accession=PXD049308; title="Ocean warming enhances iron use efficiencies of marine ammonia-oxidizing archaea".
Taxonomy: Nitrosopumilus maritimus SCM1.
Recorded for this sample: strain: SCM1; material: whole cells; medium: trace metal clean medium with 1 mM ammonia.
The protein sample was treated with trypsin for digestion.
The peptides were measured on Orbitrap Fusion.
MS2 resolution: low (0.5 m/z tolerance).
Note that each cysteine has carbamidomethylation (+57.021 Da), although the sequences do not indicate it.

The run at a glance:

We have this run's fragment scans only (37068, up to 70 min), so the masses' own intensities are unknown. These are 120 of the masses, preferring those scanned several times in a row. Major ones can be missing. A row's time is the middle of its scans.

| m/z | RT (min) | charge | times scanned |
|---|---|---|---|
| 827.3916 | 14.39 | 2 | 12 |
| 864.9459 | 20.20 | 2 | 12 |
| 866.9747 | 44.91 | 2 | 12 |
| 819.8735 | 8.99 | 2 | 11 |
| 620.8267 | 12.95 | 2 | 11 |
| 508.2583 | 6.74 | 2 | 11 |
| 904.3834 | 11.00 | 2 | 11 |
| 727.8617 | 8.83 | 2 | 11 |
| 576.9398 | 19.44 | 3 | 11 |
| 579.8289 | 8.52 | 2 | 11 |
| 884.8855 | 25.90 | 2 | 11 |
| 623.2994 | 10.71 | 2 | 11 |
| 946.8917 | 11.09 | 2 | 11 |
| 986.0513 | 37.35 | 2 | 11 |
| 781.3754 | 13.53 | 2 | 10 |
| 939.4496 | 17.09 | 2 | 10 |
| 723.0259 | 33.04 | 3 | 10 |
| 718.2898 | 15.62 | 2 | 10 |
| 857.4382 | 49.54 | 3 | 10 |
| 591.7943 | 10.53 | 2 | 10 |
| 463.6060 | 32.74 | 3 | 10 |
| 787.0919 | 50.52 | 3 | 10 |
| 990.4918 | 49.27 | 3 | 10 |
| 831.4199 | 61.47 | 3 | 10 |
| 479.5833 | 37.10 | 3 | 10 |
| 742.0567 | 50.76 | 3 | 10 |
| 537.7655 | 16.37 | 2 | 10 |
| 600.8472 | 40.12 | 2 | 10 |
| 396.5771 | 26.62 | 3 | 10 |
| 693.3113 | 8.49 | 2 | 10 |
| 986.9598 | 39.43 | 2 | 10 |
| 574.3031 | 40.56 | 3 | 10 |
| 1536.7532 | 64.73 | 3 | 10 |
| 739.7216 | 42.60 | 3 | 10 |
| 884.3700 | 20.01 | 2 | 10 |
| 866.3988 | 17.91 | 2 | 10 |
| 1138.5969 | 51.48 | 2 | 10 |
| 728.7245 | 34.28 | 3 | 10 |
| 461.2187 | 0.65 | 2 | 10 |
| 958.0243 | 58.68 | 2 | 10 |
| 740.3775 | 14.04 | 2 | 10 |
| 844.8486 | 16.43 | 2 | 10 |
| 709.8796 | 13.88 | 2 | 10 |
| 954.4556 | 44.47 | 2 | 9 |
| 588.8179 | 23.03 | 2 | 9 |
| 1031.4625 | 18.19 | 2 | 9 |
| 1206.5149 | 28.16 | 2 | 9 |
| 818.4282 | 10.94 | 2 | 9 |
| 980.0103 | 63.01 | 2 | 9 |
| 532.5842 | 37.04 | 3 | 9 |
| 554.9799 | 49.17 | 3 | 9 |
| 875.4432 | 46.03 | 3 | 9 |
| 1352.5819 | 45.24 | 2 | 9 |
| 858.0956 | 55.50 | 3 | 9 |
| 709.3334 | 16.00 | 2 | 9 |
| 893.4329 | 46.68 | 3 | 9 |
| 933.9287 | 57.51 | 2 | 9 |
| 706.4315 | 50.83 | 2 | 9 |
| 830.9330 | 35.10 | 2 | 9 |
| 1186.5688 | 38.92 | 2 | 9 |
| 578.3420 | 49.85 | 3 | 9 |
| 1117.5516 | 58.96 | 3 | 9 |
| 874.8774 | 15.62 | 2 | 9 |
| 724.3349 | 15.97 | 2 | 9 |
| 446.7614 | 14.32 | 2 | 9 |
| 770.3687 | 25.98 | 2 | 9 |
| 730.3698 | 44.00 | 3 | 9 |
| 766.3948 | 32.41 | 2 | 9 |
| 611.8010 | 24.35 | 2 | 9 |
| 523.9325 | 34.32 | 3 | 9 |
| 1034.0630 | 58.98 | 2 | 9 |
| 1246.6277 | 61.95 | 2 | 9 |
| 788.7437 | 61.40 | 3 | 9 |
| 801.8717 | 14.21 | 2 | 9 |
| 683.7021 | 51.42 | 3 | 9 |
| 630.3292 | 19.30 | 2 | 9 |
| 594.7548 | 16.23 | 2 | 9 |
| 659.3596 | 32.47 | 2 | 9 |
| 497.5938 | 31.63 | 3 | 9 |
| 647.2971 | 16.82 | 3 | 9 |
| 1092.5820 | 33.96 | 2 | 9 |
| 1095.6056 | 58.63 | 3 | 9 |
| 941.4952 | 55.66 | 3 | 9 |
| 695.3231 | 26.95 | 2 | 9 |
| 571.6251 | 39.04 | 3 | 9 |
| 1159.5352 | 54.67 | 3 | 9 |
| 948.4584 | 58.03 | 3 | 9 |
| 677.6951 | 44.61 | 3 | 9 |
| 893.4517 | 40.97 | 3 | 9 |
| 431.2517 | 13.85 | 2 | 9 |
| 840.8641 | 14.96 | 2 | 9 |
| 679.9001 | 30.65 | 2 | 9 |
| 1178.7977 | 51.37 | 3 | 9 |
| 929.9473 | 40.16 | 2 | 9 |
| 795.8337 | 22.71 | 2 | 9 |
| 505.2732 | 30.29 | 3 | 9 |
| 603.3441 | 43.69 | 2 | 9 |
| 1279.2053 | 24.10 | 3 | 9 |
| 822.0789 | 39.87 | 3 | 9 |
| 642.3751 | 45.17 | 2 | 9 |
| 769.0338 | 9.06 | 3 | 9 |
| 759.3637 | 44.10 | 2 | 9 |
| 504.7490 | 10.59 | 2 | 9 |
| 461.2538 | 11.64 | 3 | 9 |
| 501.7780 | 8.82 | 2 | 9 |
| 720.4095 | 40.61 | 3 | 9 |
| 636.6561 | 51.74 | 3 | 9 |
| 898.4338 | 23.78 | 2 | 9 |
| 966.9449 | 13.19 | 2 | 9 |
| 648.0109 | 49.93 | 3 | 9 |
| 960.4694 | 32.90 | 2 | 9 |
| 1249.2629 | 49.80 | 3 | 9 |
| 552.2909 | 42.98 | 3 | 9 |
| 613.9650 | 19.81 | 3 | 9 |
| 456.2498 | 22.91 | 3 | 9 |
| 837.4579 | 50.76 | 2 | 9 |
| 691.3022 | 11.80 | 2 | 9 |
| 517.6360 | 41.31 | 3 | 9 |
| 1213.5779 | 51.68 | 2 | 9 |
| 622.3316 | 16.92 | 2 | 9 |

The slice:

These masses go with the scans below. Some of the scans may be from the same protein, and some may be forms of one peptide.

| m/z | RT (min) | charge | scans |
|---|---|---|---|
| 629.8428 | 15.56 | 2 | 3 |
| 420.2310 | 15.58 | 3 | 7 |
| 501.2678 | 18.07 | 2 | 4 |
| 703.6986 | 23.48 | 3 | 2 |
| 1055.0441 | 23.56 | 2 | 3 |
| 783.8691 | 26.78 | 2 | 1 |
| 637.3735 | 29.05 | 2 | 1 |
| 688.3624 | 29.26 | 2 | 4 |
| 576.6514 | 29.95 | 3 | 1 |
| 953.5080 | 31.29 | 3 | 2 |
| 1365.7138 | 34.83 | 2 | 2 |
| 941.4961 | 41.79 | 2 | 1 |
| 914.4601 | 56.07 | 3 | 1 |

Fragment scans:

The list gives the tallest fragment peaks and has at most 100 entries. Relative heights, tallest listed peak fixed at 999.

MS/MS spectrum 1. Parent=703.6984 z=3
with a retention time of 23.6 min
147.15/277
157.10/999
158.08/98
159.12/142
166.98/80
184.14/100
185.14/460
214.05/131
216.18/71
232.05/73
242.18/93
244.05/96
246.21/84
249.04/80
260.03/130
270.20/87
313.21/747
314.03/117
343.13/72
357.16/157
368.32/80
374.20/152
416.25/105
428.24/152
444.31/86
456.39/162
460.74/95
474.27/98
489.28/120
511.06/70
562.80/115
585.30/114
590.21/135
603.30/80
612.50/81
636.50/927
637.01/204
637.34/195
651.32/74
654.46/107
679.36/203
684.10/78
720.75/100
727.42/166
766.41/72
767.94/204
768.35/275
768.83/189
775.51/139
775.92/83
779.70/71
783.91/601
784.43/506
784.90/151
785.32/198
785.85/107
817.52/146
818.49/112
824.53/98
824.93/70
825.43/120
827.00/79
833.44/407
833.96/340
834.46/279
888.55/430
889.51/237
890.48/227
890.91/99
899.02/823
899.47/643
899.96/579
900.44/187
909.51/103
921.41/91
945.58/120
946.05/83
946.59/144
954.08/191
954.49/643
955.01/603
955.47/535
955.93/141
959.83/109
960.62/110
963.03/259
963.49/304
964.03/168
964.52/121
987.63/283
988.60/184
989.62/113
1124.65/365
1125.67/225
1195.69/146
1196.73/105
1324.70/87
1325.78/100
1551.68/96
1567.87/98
Best candidate: AIQMVNEQAHVANLTDQVK
Certainty: secure, 99%
Ions assigned: y1+ = 147.15, a2+ = 157.10, b2+ = 185.14, y2+ = 246.21, b3+ = 313.21, y3+ = 374.20, a4+ = 416.25, b4+ = 444.31, y4+ = 489.28, y10++ = 562.80, y5+ = 590.21, b7-H2O+ = 768.35, y14++ = 783.91, y7+ = 817.52, y15++ = 833.44, y8+ = 888.55, y8+ isotope = 889.51, y16++ = 899.02, y17++ = 963.03, y9+ = 987.63, y9+ isotope = 988.60, y10+ = 1124.65, y10+ isotope = 1125.67, y11+ = 1195.69, y11+ isotope = 1196.73

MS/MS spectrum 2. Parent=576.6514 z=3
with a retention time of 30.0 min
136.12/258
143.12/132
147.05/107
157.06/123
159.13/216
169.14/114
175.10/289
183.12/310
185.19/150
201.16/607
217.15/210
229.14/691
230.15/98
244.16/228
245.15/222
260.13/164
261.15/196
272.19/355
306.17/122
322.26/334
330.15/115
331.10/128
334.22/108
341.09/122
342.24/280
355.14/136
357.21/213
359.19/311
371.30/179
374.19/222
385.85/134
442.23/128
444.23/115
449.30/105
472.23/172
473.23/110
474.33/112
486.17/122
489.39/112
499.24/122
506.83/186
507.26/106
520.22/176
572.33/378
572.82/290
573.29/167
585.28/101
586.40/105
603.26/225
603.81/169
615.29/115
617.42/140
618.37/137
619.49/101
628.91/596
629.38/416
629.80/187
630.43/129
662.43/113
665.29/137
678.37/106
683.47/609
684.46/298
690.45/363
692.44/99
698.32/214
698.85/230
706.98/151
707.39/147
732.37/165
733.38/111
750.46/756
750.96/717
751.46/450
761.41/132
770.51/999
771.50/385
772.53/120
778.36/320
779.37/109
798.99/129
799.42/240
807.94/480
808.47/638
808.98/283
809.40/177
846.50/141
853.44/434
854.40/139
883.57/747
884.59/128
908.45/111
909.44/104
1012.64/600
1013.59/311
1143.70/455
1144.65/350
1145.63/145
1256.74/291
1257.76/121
Best candidate: IDSGVLMEISPSKVPR
Certainty: secure, 99%
Ions assigned: y1+ = 175.10, a2+ = 201.16, b2+ = 229.14, y2+ = 272.19, y6++ = 342.24, y3+ = 371.30, y7++ = 385.85, y8++ = 442.23, b5+ = 472.23, y4+ = 499.24, y9++ = 506.83, b6+ = 585.28, y5+ = 586.40, b12++ = 615.29, y11++ = 628.91, y12++ = 678.37, y6+ = 683.47, y6+ isotope = 684.46, y13++ = 706.98, y14++ = 750.46, y7+ = 770.51, y7+ isotope = 771.50, y15++ = 807.94, y8+ = 883.57, y8+ isotope = 884.59, y9+ = 1012.64, y9+ isotope = 1013.59, y10+ = 1143.70, y10+ isotope = 1144.65, y11+ = 1256.74, y11+ isotope = 1257.76

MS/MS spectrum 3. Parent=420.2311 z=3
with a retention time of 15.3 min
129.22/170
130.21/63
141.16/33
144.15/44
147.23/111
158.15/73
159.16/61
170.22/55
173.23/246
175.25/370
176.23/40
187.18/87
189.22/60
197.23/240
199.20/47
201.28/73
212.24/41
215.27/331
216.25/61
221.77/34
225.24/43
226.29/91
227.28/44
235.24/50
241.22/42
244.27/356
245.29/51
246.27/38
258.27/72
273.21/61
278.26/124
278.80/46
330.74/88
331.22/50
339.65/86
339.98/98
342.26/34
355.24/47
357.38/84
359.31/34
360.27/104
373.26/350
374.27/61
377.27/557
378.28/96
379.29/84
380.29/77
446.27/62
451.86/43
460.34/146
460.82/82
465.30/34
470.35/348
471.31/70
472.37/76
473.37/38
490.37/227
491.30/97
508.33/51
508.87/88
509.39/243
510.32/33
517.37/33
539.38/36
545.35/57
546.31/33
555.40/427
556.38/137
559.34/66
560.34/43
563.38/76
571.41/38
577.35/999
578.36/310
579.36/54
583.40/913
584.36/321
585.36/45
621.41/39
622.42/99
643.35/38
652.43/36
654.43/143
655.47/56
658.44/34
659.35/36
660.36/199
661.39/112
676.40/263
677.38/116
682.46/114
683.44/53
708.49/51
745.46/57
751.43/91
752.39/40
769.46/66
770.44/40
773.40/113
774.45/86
Best candidate: TRDPLVSISDR
Certainty: secure, 99%
Ions assigned: y1+ = 175.25, b3++ = 187.18, b2-NH3+ = 241.22, b2+ = 258.27, b3-H2O+ = 355.24, y3-NH3+ = 360.27, b3+ = 373.26, b3+ isotope = 374.27, y3+ = 377.27, y3+ isotope = 378.28, b4+ = 470.35, b4+ isotope = 471.31, y4-H2O+ = 472.37, y4+ = 490.37, y4+ isotope = 491.30, y5+ = 577.35, y5+ isotope = 578.36, b5+ = 583.40, b5+ isotope = 584.36, y6+ = 676.40, y6+ isotope = 677.38, b6+ = 682.46, b6+ isotope = 683.44, b7+ = 769.46, b7+ isotope = 770.44

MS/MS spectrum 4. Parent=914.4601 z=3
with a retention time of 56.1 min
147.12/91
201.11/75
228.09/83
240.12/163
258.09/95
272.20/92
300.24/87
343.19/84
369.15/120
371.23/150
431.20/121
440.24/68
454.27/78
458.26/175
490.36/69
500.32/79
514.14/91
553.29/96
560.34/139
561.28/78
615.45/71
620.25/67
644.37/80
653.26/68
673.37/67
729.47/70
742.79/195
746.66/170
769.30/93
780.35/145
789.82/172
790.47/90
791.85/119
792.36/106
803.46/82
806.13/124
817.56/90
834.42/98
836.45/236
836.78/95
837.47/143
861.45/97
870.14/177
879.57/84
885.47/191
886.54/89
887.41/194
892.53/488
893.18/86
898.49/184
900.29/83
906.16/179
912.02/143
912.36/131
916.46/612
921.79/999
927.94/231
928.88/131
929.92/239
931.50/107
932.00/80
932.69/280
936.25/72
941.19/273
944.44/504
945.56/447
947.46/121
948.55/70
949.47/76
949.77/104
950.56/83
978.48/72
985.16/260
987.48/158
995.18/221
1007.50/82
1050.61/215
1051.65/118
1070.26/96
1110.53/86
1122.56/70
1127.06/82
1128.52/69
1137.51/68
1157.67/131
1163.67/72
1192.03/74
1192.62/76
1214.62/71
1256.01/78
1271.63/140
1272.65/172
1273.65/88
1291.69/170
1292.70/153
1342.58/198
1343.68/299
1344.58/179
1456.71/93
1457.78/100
Best candidate: AIQMVNEQAHVANLTDQVKEM[Oxidation]LDK
Certainty: probable, 90%
Ions assigned: y1+ = 147.12, b7-NH3+ = 769.30, y7-NH3+ = 861.45, b17++ = 932.69, y17++ = 978.48, b20++ = 1110.53, b10+ = 1122.56

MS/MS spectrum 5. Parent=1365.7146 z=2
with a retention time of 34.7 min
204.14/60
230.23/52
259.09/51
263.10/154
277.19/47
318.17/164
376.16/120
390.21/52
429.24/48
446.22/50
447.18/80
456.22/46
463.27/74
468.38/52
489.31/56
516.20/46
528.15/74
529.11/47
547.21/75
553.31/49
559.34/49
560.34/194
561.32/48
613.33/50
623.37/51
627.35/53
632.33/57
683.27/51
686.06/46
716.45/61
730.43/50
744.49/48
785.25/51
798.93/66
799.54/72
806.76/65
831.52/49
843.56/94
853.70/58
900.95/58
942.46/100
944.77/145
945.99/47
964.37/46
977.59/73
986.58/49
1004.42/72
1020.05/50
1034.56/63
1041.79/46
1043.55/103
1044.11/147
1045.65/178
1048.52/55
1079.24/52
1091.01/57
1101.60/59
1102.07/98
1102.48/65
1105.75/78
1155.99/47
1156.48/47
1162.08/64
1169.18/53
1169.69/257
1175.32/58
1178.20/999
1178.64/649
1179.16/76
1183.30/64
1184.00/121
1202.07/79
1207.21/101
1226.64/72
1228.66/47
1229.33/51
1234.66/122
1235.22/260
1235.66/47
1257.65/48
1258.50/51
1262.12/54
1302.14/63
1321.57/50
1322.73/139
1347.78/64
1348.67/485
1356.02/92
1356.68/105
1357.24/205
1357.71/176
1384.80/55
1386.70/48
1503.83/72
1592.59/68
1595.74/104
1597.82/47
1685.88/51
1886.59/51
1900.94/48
Best candidate: YVIPGDVVTTGPFRPEQNTVLEGNK
Certainty: secure, 99%
Ions assigned: b2+ = 263.10, y3+ = 318.17, b3+ = 376.16, y4-H2O+ = 429.24, y4+ = 447.18, y5+ = 560.34, y5+ isotope = 561.32, b6-H2O+ = 627.35, a7+ = 716.45, b7+ = 744.49, b8+ = 843.56, y17++ or b9+ = 944.77, y19++ = 1043.55, b10+ = 1045.65, b11+ = 1102.48, y22++ = 1178.20, b22++ = 1207.21, y11+ = 1228.66, y23++ = 1234.66, prec-H2O++ = 1356.68, y12+ = 1384.80, y15+ = 1685.88

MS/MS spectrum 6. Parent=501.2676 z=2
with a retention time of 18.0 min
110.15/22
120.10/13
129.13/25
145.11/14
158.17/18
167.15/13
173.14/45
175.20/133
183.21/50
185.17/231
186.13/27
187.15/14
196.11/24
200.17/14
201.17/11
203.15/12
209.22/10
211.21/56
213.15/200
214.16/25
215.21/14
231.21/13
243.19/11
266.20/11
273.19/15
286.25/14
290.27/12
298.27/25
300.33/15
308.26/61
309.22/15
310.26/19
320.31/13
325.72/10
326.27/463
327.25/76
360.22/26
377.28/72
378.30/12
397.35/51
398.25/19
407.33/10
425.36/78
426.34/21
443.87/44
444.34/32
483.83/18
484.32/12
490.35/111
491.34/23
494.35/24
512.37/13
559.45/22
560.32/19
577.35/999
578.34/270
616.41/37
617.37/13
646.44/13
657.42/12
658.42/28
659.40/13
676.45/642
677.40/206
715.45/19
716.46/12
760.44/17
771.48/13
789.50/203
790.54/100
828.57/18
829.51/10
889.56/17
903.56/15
Relative to scan 3, the neutral mass is about 257.15 Da lighter. The peaks in common include scan 3's y1+, y3+, y4+, y5+ and y6+. Shifted by that mass: scan 3's b4+ to 213.15 (b2+ here), b5+ to 326.27 (b3+ here), b6+ to 425.36 (b4+ here).
Best candidate: DPLVSISDR
Certainty: secure, 99%
Ions assigned: y1+ = 175.20, a2+ = 185.17, b2-NH3+ = 196.11, b2+ = 213.15, a3+ = 298.27, b3-H2O+ = 308.26, b3+ = 326.27, y3-NH3+ = 360.22, y3+ = 377.28, y3+ isotope = 378.30, a4+ = 397.35, b4+ = 425.36, b4+ isotope = 426.34, y8++ = 443.87, y4+ = 490.35, y4+ isotope = 491.34, b5-H2O+ = 494.35, y5-H2O+ = 559.45, y5+ = 577.35, y5+ isotope = 578.34, y6-H2O+ = 658.42, y6+ = 676.45, y6+ isotope = 677.40, y7+ = 789.50, y7+ isotope = 790.54

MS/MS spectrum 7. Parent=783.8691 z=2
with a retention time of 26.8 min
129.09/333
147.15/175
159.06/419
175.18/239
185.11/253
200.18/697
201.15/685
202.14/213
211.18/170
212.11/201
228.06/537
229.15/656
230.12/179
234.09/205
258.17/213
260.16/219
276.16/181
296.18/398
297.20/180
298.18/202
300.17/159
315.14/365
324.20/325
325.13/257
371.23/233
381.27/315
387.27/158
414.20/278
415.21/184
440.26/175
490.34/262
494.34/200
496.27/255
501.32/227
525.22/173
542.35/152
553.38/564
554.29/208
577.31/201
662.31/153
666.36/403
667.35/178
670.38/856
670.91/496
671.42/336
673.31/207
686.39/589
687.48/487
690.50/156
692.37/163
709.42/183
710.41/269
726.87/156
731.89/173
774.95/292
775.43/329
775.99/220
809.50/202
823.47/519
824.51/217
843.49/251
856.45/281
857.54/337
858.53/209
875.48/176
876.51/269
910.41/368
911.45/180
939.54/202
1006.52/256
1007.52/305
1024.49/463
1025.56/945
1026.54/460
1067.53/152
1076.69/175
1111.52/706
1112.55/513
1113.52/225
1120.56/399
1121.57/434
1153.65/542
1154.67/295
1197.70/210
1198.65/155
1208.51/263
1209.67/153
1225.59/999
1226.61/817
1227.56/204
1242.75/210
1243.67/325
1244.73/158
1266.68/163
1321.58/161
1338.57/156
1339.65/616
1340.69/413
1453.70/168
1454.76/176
Best candidate: IDINSNDELGDFSK
Certainty: secure, 99%
Ions assigned: y1-H2O+ = 129.09, y1+ = 147.15, b2-H2O+ = 211.18, b2+ = 229.15, y2+ = 234.09, b3-H2O+ = 324.20, y3+ = 381.27, y4+ = 496.27, b5-H2O+ = 525.22, y5+ = 553.38, y5+ isotope = 554.29, y6+ = 666.36, y6+ isotope = 667.35, prec-H2O++ = 774.95, y8+ = 910.41, y8+ isotope = 911.45, y9-H2O+ = 1006.52, y9+ = 1024.49, y10+ = 1111.52, y10+ isotope = 1112.55, y11-NH3+ = 1208.51, y11-NH3+ isotope = 1209.67, y11+ = 1225.59, y11+ isotope = 1226.61, y12-NH3+ = 1321.58, y12+ = 1338.57, y13+ = 1453.70, y13+ isotope = 1454.76

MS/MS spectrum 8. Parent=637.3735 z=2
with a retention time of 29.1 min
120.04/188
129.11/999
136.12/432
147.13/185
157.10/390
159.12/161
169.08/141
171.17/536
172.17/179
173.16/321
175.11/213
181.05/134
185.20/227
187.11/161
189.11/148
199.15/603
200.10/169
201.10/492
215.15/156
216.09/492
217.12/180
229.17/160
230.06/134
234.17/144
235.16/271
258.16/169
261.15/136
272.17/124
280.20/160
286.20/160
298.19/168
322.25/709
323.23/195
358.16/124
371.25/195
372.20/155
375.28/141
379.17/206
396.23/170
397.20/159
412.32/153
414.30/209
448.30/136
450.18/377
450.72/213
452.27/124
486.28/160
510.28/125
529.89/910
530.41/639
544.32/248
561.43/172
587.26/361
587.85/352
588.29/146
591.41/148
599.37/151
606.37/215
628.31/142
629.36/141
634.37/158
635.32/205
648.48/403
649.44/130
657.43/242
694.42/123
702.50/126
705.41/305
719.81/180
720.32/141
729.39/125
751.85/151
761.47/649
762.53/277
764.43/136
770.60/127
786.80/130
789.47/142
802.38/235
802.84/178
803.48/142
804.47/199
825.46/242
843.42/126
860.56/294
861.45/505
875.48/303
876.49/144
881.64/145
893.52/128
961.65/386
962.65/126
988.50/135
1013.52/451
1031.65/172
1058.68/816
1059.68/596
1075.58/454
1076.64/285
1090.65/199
Best candidate: TNPTVISLTLSK
Certainty: secure, 99%
Ions assigned: y1-H2O+ = 129.11, y1+ = 147.13, b2-NH3+ = 199.15, b2+ = 216.09, y2+ = 234.17, b4-H2O+ = 396.23, b4+ = 414.30, y4+ = 448.30, y10++ = 529.89, y5-NH3+ = 544.32, y5+ = 561.43, prec-H2O++ = 628.31, y6+ = 648.48, y6+ isotope = 649.44, y7+ = 761.47, y7+ isotope = 762.53, y8+ = 860.56, y9+ = 961.65, y9+ isotope = 962.65, y10+ = 1058.68, y10+ isotope = 1059.68

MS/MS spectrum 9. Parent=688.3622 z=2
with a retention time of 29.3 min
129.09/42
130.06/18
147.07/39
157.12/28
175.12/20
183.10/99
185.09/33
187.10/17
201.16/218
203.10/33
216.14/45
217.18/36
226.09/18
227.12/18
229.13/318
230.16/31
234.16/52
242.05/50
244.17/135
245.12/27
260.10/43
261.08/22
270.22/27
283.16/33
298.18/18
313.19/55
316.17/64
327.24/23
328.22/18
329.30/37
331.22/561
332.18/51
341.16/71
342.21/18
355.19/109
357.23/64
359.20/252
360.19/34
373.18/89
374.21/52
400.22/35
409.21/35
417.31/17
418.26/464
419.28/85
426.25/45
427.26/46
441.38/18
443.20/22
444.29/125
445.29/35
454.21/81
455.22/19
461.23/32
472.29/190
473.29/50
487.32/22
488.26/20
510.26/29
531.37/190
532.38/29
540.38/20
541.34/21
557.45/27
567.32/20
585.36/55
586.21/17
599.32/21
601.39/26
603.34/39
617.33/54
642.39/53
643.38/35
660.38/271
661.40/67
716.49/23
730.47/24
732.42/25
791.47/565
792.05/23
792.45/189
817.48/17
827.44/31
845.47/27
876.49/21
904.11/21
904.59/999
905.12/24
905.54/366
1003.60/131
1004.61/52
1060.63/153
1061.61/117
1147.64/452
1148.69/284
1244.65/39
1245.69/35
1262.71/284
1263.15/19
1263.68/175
Compared with scan 2, the neutral mass is about 352.22 Da lighter. Recurring here: that scan's b2+, b5+ and b6+. Moved by the same mass: scan 2's y4+ to 147.07 (y1+ here), y5+ to 234.16 (y2+ here), y6+ to 331.22 (y3+ here), y7+ to 418.26 (y4+ here), y8+ to 531.37 (y5+ here).
Best candidate: IDSGVLMEISPSK
Certainty: secure, 99%
Ions assigned: y1-H2O+ = 129.09, y1+ = 147.07, a2+ = 201.16, y2-H2O+ = 216.14, b2+ = 229.13, y2+ = 234.16, b3-H2O+ = 298.18, y3-H2O+ = 313.19, b3+ = 316.17, y3+ = 331.22, b4-H2O+ = 355.19, b4+ = 373.18, y4-H2O+ = 400.22, y4+ = 418.26, y4+ isotope = 419.28, a5+ = 444.29, b5-H2O+ = 454.21, b5-H2O+ isotope = 455.22, b5+ = 472.29, b5+ isotope = 473.29, y5+ = 531.37, y5+ isotope = 532.38, b6-H2O+ = 567.32, b6+ = 585.36, b6+ isotope = 586.21, y6-H2O+ = 642.39, y6+ = 660.38, y6+ isotope = 661.40, b7+ = 716.49, y7+ = 791.47, b8-H2O+ = 827.44, b8+ = 845.47, y8+ = 904.59, y9+ = 1003.60, y9+ isotope = 1004.61, y10+ = 1060.63, y10+ isotope = 1061.61, y11+ = 1147.64, y11+ isotope = 1148.69, y12-H2O+ = 1244.65, y12+ = 1262.71

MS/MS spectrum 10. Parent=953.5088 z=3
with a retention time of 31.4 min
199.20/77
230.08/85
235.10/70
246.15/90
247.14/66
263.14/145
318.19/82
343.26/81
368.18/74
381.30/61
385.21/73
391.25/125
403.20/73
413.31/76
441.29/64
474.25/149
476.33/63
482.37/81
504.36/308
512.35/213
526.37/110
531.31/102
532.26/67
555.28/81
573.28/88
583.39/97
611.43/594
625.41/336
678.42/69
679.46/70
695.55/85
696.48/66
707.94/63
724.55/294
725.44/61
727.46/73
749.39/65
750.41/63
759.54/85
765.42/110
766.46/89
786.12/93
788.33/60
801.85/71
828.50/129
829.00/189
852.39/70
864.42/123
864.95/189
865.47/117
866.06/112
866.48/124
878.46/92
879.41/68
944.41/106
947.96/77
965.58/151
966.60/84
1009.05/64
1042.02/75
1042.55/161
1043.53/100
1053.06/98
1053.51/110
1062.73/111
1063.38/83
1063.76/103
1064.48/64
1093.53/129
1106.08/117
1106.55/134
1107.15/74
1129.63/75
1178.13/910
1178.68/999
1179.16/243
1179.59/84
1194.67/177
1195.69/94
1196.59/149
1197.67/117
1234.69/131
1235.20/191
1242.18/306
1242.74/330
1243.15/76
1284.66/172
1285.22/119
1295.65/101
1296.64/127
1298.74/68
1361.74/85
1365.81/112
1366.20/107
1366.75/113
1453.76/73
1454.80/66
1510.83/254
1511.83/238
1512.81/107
Compared with scan 5, the neutral mass is about 128.09 Da heavier. The peaks in common include scan 5's y3+, y22++ and y23++. Shifted by that mass: that scan's b2+ to 391.25 (b3+ here), b3+ to 504.36 (b4+ here).
Best candidate: KYVIPGDVVTTGPFRPEQNTVLEGNK
Certainty: probable, 90%
Ions assigned: y3+ = 318.19, b3+ = 391.25, a4+ = 476.33, b4+ = 504.36, b5-H2O+ = 583.39, b16++ = 864.95, y17++ = 944.41, y21++ = 1129.63, y22++ = 1178.13, y23++ = 1234.69, y24++ = 1284.66, y25++ = 1365.81, y12-H2O+ = 1366.75

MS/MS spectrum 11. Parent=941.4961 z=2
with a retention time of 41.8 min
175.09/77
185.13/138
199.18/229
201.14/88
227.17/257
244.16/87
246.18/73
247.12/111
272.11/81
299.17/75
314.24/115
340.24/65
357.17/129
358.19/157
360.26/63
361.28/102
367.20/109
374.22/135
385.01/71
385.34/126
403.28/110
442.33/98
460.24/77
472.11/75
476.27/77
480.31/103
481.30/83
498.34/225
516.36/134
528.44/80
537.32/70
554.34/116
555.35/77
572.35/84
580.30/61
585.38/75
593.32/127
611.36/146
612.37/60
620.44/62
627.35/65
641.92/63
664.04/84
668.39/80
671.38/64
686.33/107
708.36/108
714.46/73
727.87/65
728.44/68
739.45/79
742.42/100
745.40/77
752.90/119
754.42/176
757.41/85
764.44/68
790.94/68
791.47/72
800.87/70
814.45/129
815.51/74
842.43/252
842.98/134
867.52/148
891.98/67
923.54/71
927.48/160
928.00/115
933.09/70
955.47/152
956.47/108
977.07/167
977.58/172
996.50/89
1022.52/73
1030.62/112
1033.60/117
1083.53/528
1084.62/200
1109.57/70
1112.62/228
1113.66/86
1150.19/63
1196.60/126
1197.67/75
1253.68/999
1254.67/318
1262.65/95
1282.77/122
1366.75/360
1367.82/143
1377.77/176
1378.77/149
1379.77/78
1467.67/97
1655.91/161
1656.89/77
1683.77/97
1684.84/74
Best candidate: IISTTIGISEIYDDSVR
Certainty: secure, 99%
Ions assigned: y1+ = 175.09, a2+ = 199.18, b2+ = 227.17, b3+ = 314.24, y3+ = 361.28, y4+ = 476.27, b5-H2O+ = 498.34, b5+ = 516.36, b6-H2O+ = 611.36, b6-H2O+ isotope = 612.37, y11++ = 627.35, b7-H2O+ = 668.39, b7+ = 686.33, y6+ = 754.42, y7+ = 867.52, y8+ = 996.50, y9+ = 1083.53, y9+ isotope = 1084.62, y10+ = 1196.60, y10+ isotope = 1197.67, y11+ = 1253.68, y11+ isotope = 1254.67, y12+ = 1366.75, y12+ isotope = 1367.82, y13+ = 1467.67, y15+ = 1655.91, y15+ isotope = 1656.89

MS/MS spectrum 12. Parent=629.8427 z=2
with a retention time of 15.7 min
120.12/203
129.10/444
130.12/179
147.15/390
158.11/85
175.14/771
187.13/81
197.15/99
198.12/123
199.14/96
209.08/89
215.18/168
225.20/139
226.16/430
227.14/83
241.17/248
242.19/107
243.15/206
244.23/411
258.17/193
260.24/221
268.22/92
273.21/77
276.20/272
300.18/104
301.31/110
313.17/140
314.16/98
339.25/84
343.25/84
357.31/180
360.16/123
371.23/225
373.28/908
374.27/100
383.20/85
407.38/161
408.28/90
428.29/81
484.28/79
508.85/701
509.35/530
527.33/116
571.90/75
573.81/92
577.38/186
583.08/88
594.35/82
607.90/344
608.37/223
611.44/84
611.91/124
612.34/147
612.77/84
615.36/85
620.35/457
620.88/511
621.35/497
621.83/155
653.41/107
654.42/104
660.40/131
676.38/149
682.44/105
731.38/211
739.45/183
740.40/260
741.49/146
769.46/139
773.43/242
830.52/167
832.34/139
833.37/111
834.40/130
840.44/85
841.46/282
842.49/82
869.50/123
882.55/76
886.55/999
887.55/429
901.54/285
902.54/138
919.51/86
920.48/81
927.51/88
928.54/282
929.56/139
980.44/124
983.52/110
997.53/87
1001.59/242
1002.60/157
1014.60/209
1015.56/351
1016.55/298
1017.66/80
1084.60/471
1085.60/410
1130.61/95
The same neutral mass as scan 3, in a different charge state and at about the same time. Shared peaks include scan 3's b2+, b3+, b6+, b7+, y1+, y5+ and y6+.
Best candidate: TRDPLVSISDR
Certainty: secure, 99%
Ions assigned: y1-NH3+ = 158.11, y1+ = 175.14, b2-NH3+ = 241.17, b2+ = 258.17, y2-NH3+ = 273.21, y3-NH3+ = 360.16, b3+ = 373.28, b3+ isotope = 374.27, y5+ = 577.38, prec-H2O++ = 620.88, y6+ = 676.38, b6+ = 682.44, b7+ = 769.46, y8-NH3+ = 869.50, b8+ = 882.55, y8+ = 886.55, y8+ isotope = 887.55, y9-H2O+ = 983.52, y9+ = 1001.59, y9+ isotope = 1002.60, b10+ = 1084.60, b10+ isotope = 1085.60

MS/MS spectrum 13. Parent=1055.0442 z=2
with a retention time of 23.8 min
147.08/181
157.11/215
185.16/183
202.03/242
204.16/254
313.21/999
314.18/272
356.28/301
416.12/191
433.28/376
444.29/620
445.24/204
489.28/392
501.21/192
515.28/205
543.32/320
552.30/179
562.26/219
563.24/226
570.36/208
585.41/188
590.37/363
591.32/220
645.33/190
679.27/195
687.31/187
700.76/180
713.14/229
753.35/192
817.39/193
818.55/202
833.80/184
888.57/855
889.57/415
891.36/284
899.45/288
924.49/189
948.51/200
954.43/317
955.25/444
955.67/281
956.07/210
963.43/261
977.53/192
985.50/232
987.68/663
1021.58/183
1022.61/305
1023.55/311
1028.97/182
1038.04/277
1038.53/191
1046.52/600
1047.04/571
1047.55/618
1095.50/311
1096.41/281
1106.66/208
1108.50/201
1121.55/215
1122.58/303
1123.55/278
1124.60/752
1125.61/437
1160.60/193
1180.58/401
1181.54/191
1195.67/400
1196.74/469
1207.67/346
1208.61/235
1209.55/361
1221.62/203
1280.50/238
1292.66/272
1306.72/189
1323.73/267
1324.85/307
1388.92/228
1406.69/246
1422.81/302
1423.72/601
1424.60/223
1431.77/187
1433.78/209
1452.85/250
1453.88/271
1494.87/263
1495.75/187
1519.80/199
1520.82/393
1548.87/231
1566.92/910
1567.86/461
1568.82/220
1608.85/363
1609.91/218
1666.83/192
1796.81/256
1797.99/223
The same neutral mass as scan 1, in a different charge state and at about the same time. Shared peaks include that scan's y1+, y4+, y5+, y7+, y8+, y9+, y10+ and y11+.
Best candidate: AIQMVNEQAHVANLTDQVK
Certainty: secure, 99%
Ions assigned: y1+ = 147.08, a2+ = 157.11, b2+ = 185.16, b3+ = 313.21, y3-H2O+ = 356.28, b4+ = 444.29, b4+ isotope = 445.24, y4+ = 489.28, a5+ = 515.28, b5+ = 543.32, y5+ = 590.37, y7+ = 817.39, y8+ = 888.57, y8+ isotope = 889.57, b9+ = 985.50, y9+ = 987.68, y10-H2O+ = 1106.66, b10+ = 1122.58, y10+ = 1124.60, y10+ isotope = 1125.61, y11+ = 1195.67, b11+ = 1221.62, b12+ = 1292.66, y12-NH3+ = 1306.72, y12+ = 1323.73, b13+ = 1406.69, y13+ = 1452.85, y13+ isotope = 1453.88, b14+ = 1519.80, y14+ = 1566.92, y14+ isotope = 1567.86, y16+ = 1796.81, y16+ isotope = 1797.99

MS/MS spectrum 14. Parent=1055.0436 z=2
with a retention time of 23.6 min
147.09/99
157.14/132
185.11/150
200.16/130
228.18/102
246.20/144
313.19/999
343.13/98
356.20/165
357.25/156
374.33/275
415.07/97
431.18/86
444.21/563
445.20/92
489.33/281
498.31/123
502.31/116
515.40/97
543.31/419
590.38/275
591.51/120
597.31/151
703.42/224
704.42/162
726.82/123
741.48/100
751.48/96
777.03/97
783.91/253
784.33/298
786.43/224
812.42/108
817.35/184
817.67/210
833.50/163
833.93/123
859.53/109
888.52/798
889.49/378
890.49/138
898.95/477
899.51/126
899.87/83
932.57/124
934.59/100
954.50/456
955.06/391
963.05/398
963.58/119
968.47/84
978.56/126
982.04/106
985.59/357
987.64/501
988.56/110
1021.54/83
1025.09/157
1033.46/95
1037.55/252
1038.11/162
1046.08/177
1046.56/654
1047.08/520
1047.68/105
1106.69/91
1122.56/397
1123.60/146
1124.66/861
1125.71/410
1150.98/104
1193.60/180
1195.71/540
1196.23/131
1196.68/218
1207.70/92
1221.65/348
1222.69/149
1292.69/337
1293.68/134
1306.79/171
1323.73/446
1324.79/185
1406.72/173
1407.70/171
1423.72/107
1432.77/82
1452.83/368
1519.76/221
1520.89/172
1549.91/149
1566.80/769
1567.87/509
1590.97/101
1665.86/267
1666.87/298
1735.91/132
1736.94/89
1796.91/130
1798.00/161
The same neutral mass as scan 1, in a different charge state and at about the same time. Recurring here: that scan's y8+, y9+, y10+, y11+, y14++, y15++, y16++ and y17++.
Best candidate: AIQMVNEQAHVANLTDQVK
Certainty: secure, 99%
Ions assigned: y1+ = 147.09, a2+ = 157.14, b2+ = 185.11, y2-H2O+ = 228.18, y2+ = 246.20, b3+ = 313.19, y3-H2O+ = 356.20, y3+ = 374.33, b4+ = 444.21, b4+ isotope = 445.20, y4+ = 489.33, a5+ = 515.40, b5+ = 543.31, y5+ = 590.38, y5+ isotope = 591.51, y6+ = 703.42, y14++ = 783.91, b7+ = 786.43, y7+ = 817.35, y15++ = 833.50, y8+ = 888.52, y8+ isotope = 889.49, y16++ = 898.95, y17++ = 963.05, b9-NH3+ = 968.47, b18++ = 982.04, b9+ = 985.59, y9+ = 987.64, y9+ isotope = 988.56, prec-H2O++ = 1046.08, b10+ = 1122.56, b10+ isotope = 1123.60, y10+ = 1124.66, y10+ isotope = 1125.71, a11+ = 1193.60, y11+ = 1195.71, b11+ = 1221.65, b11+ isotope = 1222.69, b12+ = 1292.69, b12+ isotope = 1293.68, y12+ = 1323.73, y12+ isotope = 1324.79, b13+ = 1406.72, b13+ isotope = 1407.70, y13+ = 1452.83, b14+ = 1519.76, b14+ isotope = 1520.89, y14+ = 1566.80, y14+ isotope = 1567.87, y15+ = 1665.86, y15+ isotope = 1666.87, b16+ = 1735.91, b16+ isotope = 1736.94, y16+ = 1796.91, y16+ isotope = 1798.00

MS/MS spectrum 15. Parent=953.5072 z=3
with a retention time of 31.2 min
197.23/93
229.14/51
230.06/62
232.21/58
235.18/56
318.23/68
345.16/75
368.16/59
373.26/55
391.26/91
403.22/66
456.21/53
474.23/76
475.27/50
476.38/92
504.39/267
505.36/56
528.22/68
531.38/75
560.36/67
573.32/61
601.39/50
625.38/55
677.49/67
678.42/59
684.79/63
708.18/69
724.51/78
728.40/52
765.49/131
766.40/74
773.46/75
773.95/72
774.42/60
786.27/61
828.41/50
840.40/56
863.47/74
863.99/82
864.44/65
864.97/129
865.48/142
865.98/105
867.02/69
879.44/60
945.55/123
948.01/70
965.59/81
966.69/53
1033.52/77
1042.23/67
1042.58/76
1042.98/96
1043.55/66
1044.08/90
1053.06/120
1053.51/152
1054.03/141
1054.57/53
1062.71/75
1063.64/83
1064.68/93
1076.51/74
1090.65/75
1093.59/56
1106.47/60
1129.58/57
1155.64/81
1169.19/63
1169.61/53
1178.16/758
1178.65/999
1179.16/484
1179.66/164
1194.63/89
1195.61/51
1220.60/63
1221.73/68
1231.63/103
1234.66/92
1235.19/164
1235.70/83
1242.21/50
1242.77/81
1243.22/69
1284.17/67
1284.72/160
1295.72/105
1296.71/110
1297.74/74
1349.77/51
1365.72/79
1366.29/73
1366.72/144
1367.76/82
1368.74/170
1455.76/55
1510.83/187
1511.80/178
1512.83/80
Same precursor as scan 10 and at about the same time. Recurring here: scan 10's b4+, b16++, y3+, y21++, y22++, y23++, y24++ and y25++.
Best candidate: KYVIPGDVVTTGPFRPEQNTVLEGNK
Certainty: probable, 90%
Ions assigned: y3+ = 318.23, b3-H2O+ = 373.26, b3+ = 391.26, a4+ = 476.38, b4+ = 504.39, b4+ isotope = 505.36, y5+ = 560.36, b5+ = 601.39, b7+ = 773.46, b16++ = 864.97, y21++ = 1129.58, b11-H2O+ = 1155.64, y22++ = 1178.16, y23++ = 1234.66, y24++ = 1284.17, y25++ = 1365.72, y12-H2O+ = 1366.72, y12-H2O+ isotope = 1367.76

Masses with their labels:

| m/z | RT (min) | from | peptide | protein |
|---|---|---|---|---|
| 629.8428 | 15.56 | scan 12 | TRDPLVSISDR | rrp4 |
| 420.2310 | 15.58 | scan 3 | TRDPLVSISDR | rrp4 |
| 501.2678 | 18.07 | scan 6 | DPLVSISDR | rrp4 |
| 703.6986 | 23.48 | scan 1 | AIQMVNEQAHVANLTDQVK | rrp4 |
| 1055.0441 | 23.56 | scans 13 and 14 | AIQMVNEQAHVANLTDQVK | rrp4 |
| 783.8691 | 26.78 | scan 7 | IDINSNDELGDFSK | histidine kinase (A9A170) |
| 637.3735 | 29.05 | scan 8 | TNPTVISLTLSK | histidine kinase (A9A170) |
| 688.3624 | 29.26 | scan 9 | IDSGVLMEISPSK | rrp4 |
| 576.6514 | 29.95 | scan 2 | IDSGVLMEISPSKVPR | rrp4 |
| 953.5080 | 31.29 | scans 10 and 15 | KYVIPGDVVTTGPFRPEQNTVLEGNK | rrp4 |
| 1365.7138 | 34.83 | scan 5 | YVIPGDVVTTGPFRPEQNTVLEGNK | rrp4 |
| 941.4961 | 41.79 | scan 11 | IISTTIGISEIYDDSVR | rrp4 |
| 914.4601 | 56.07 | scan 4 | AIQMVNEQAHVANLTDQVKEM[Oxidation]LDK | rrp4 |

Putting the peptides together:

- Scans 1, 2, 3, 4, 5, 6, 9, 10, 11, 12, 13, 14 and 15: 9 peptides of Exosome complex component Rrp4 (rrp4, A9A5C8). These scans cover residues 6-48, 125-135, 140-155 and 199-222 of its 226 residues.
- Scans 7 and 8: 2 peptides of histidine kinase (Nmar_0460, A9A170). These scans cover residues 363-376 and 587-598 of its 600 residues.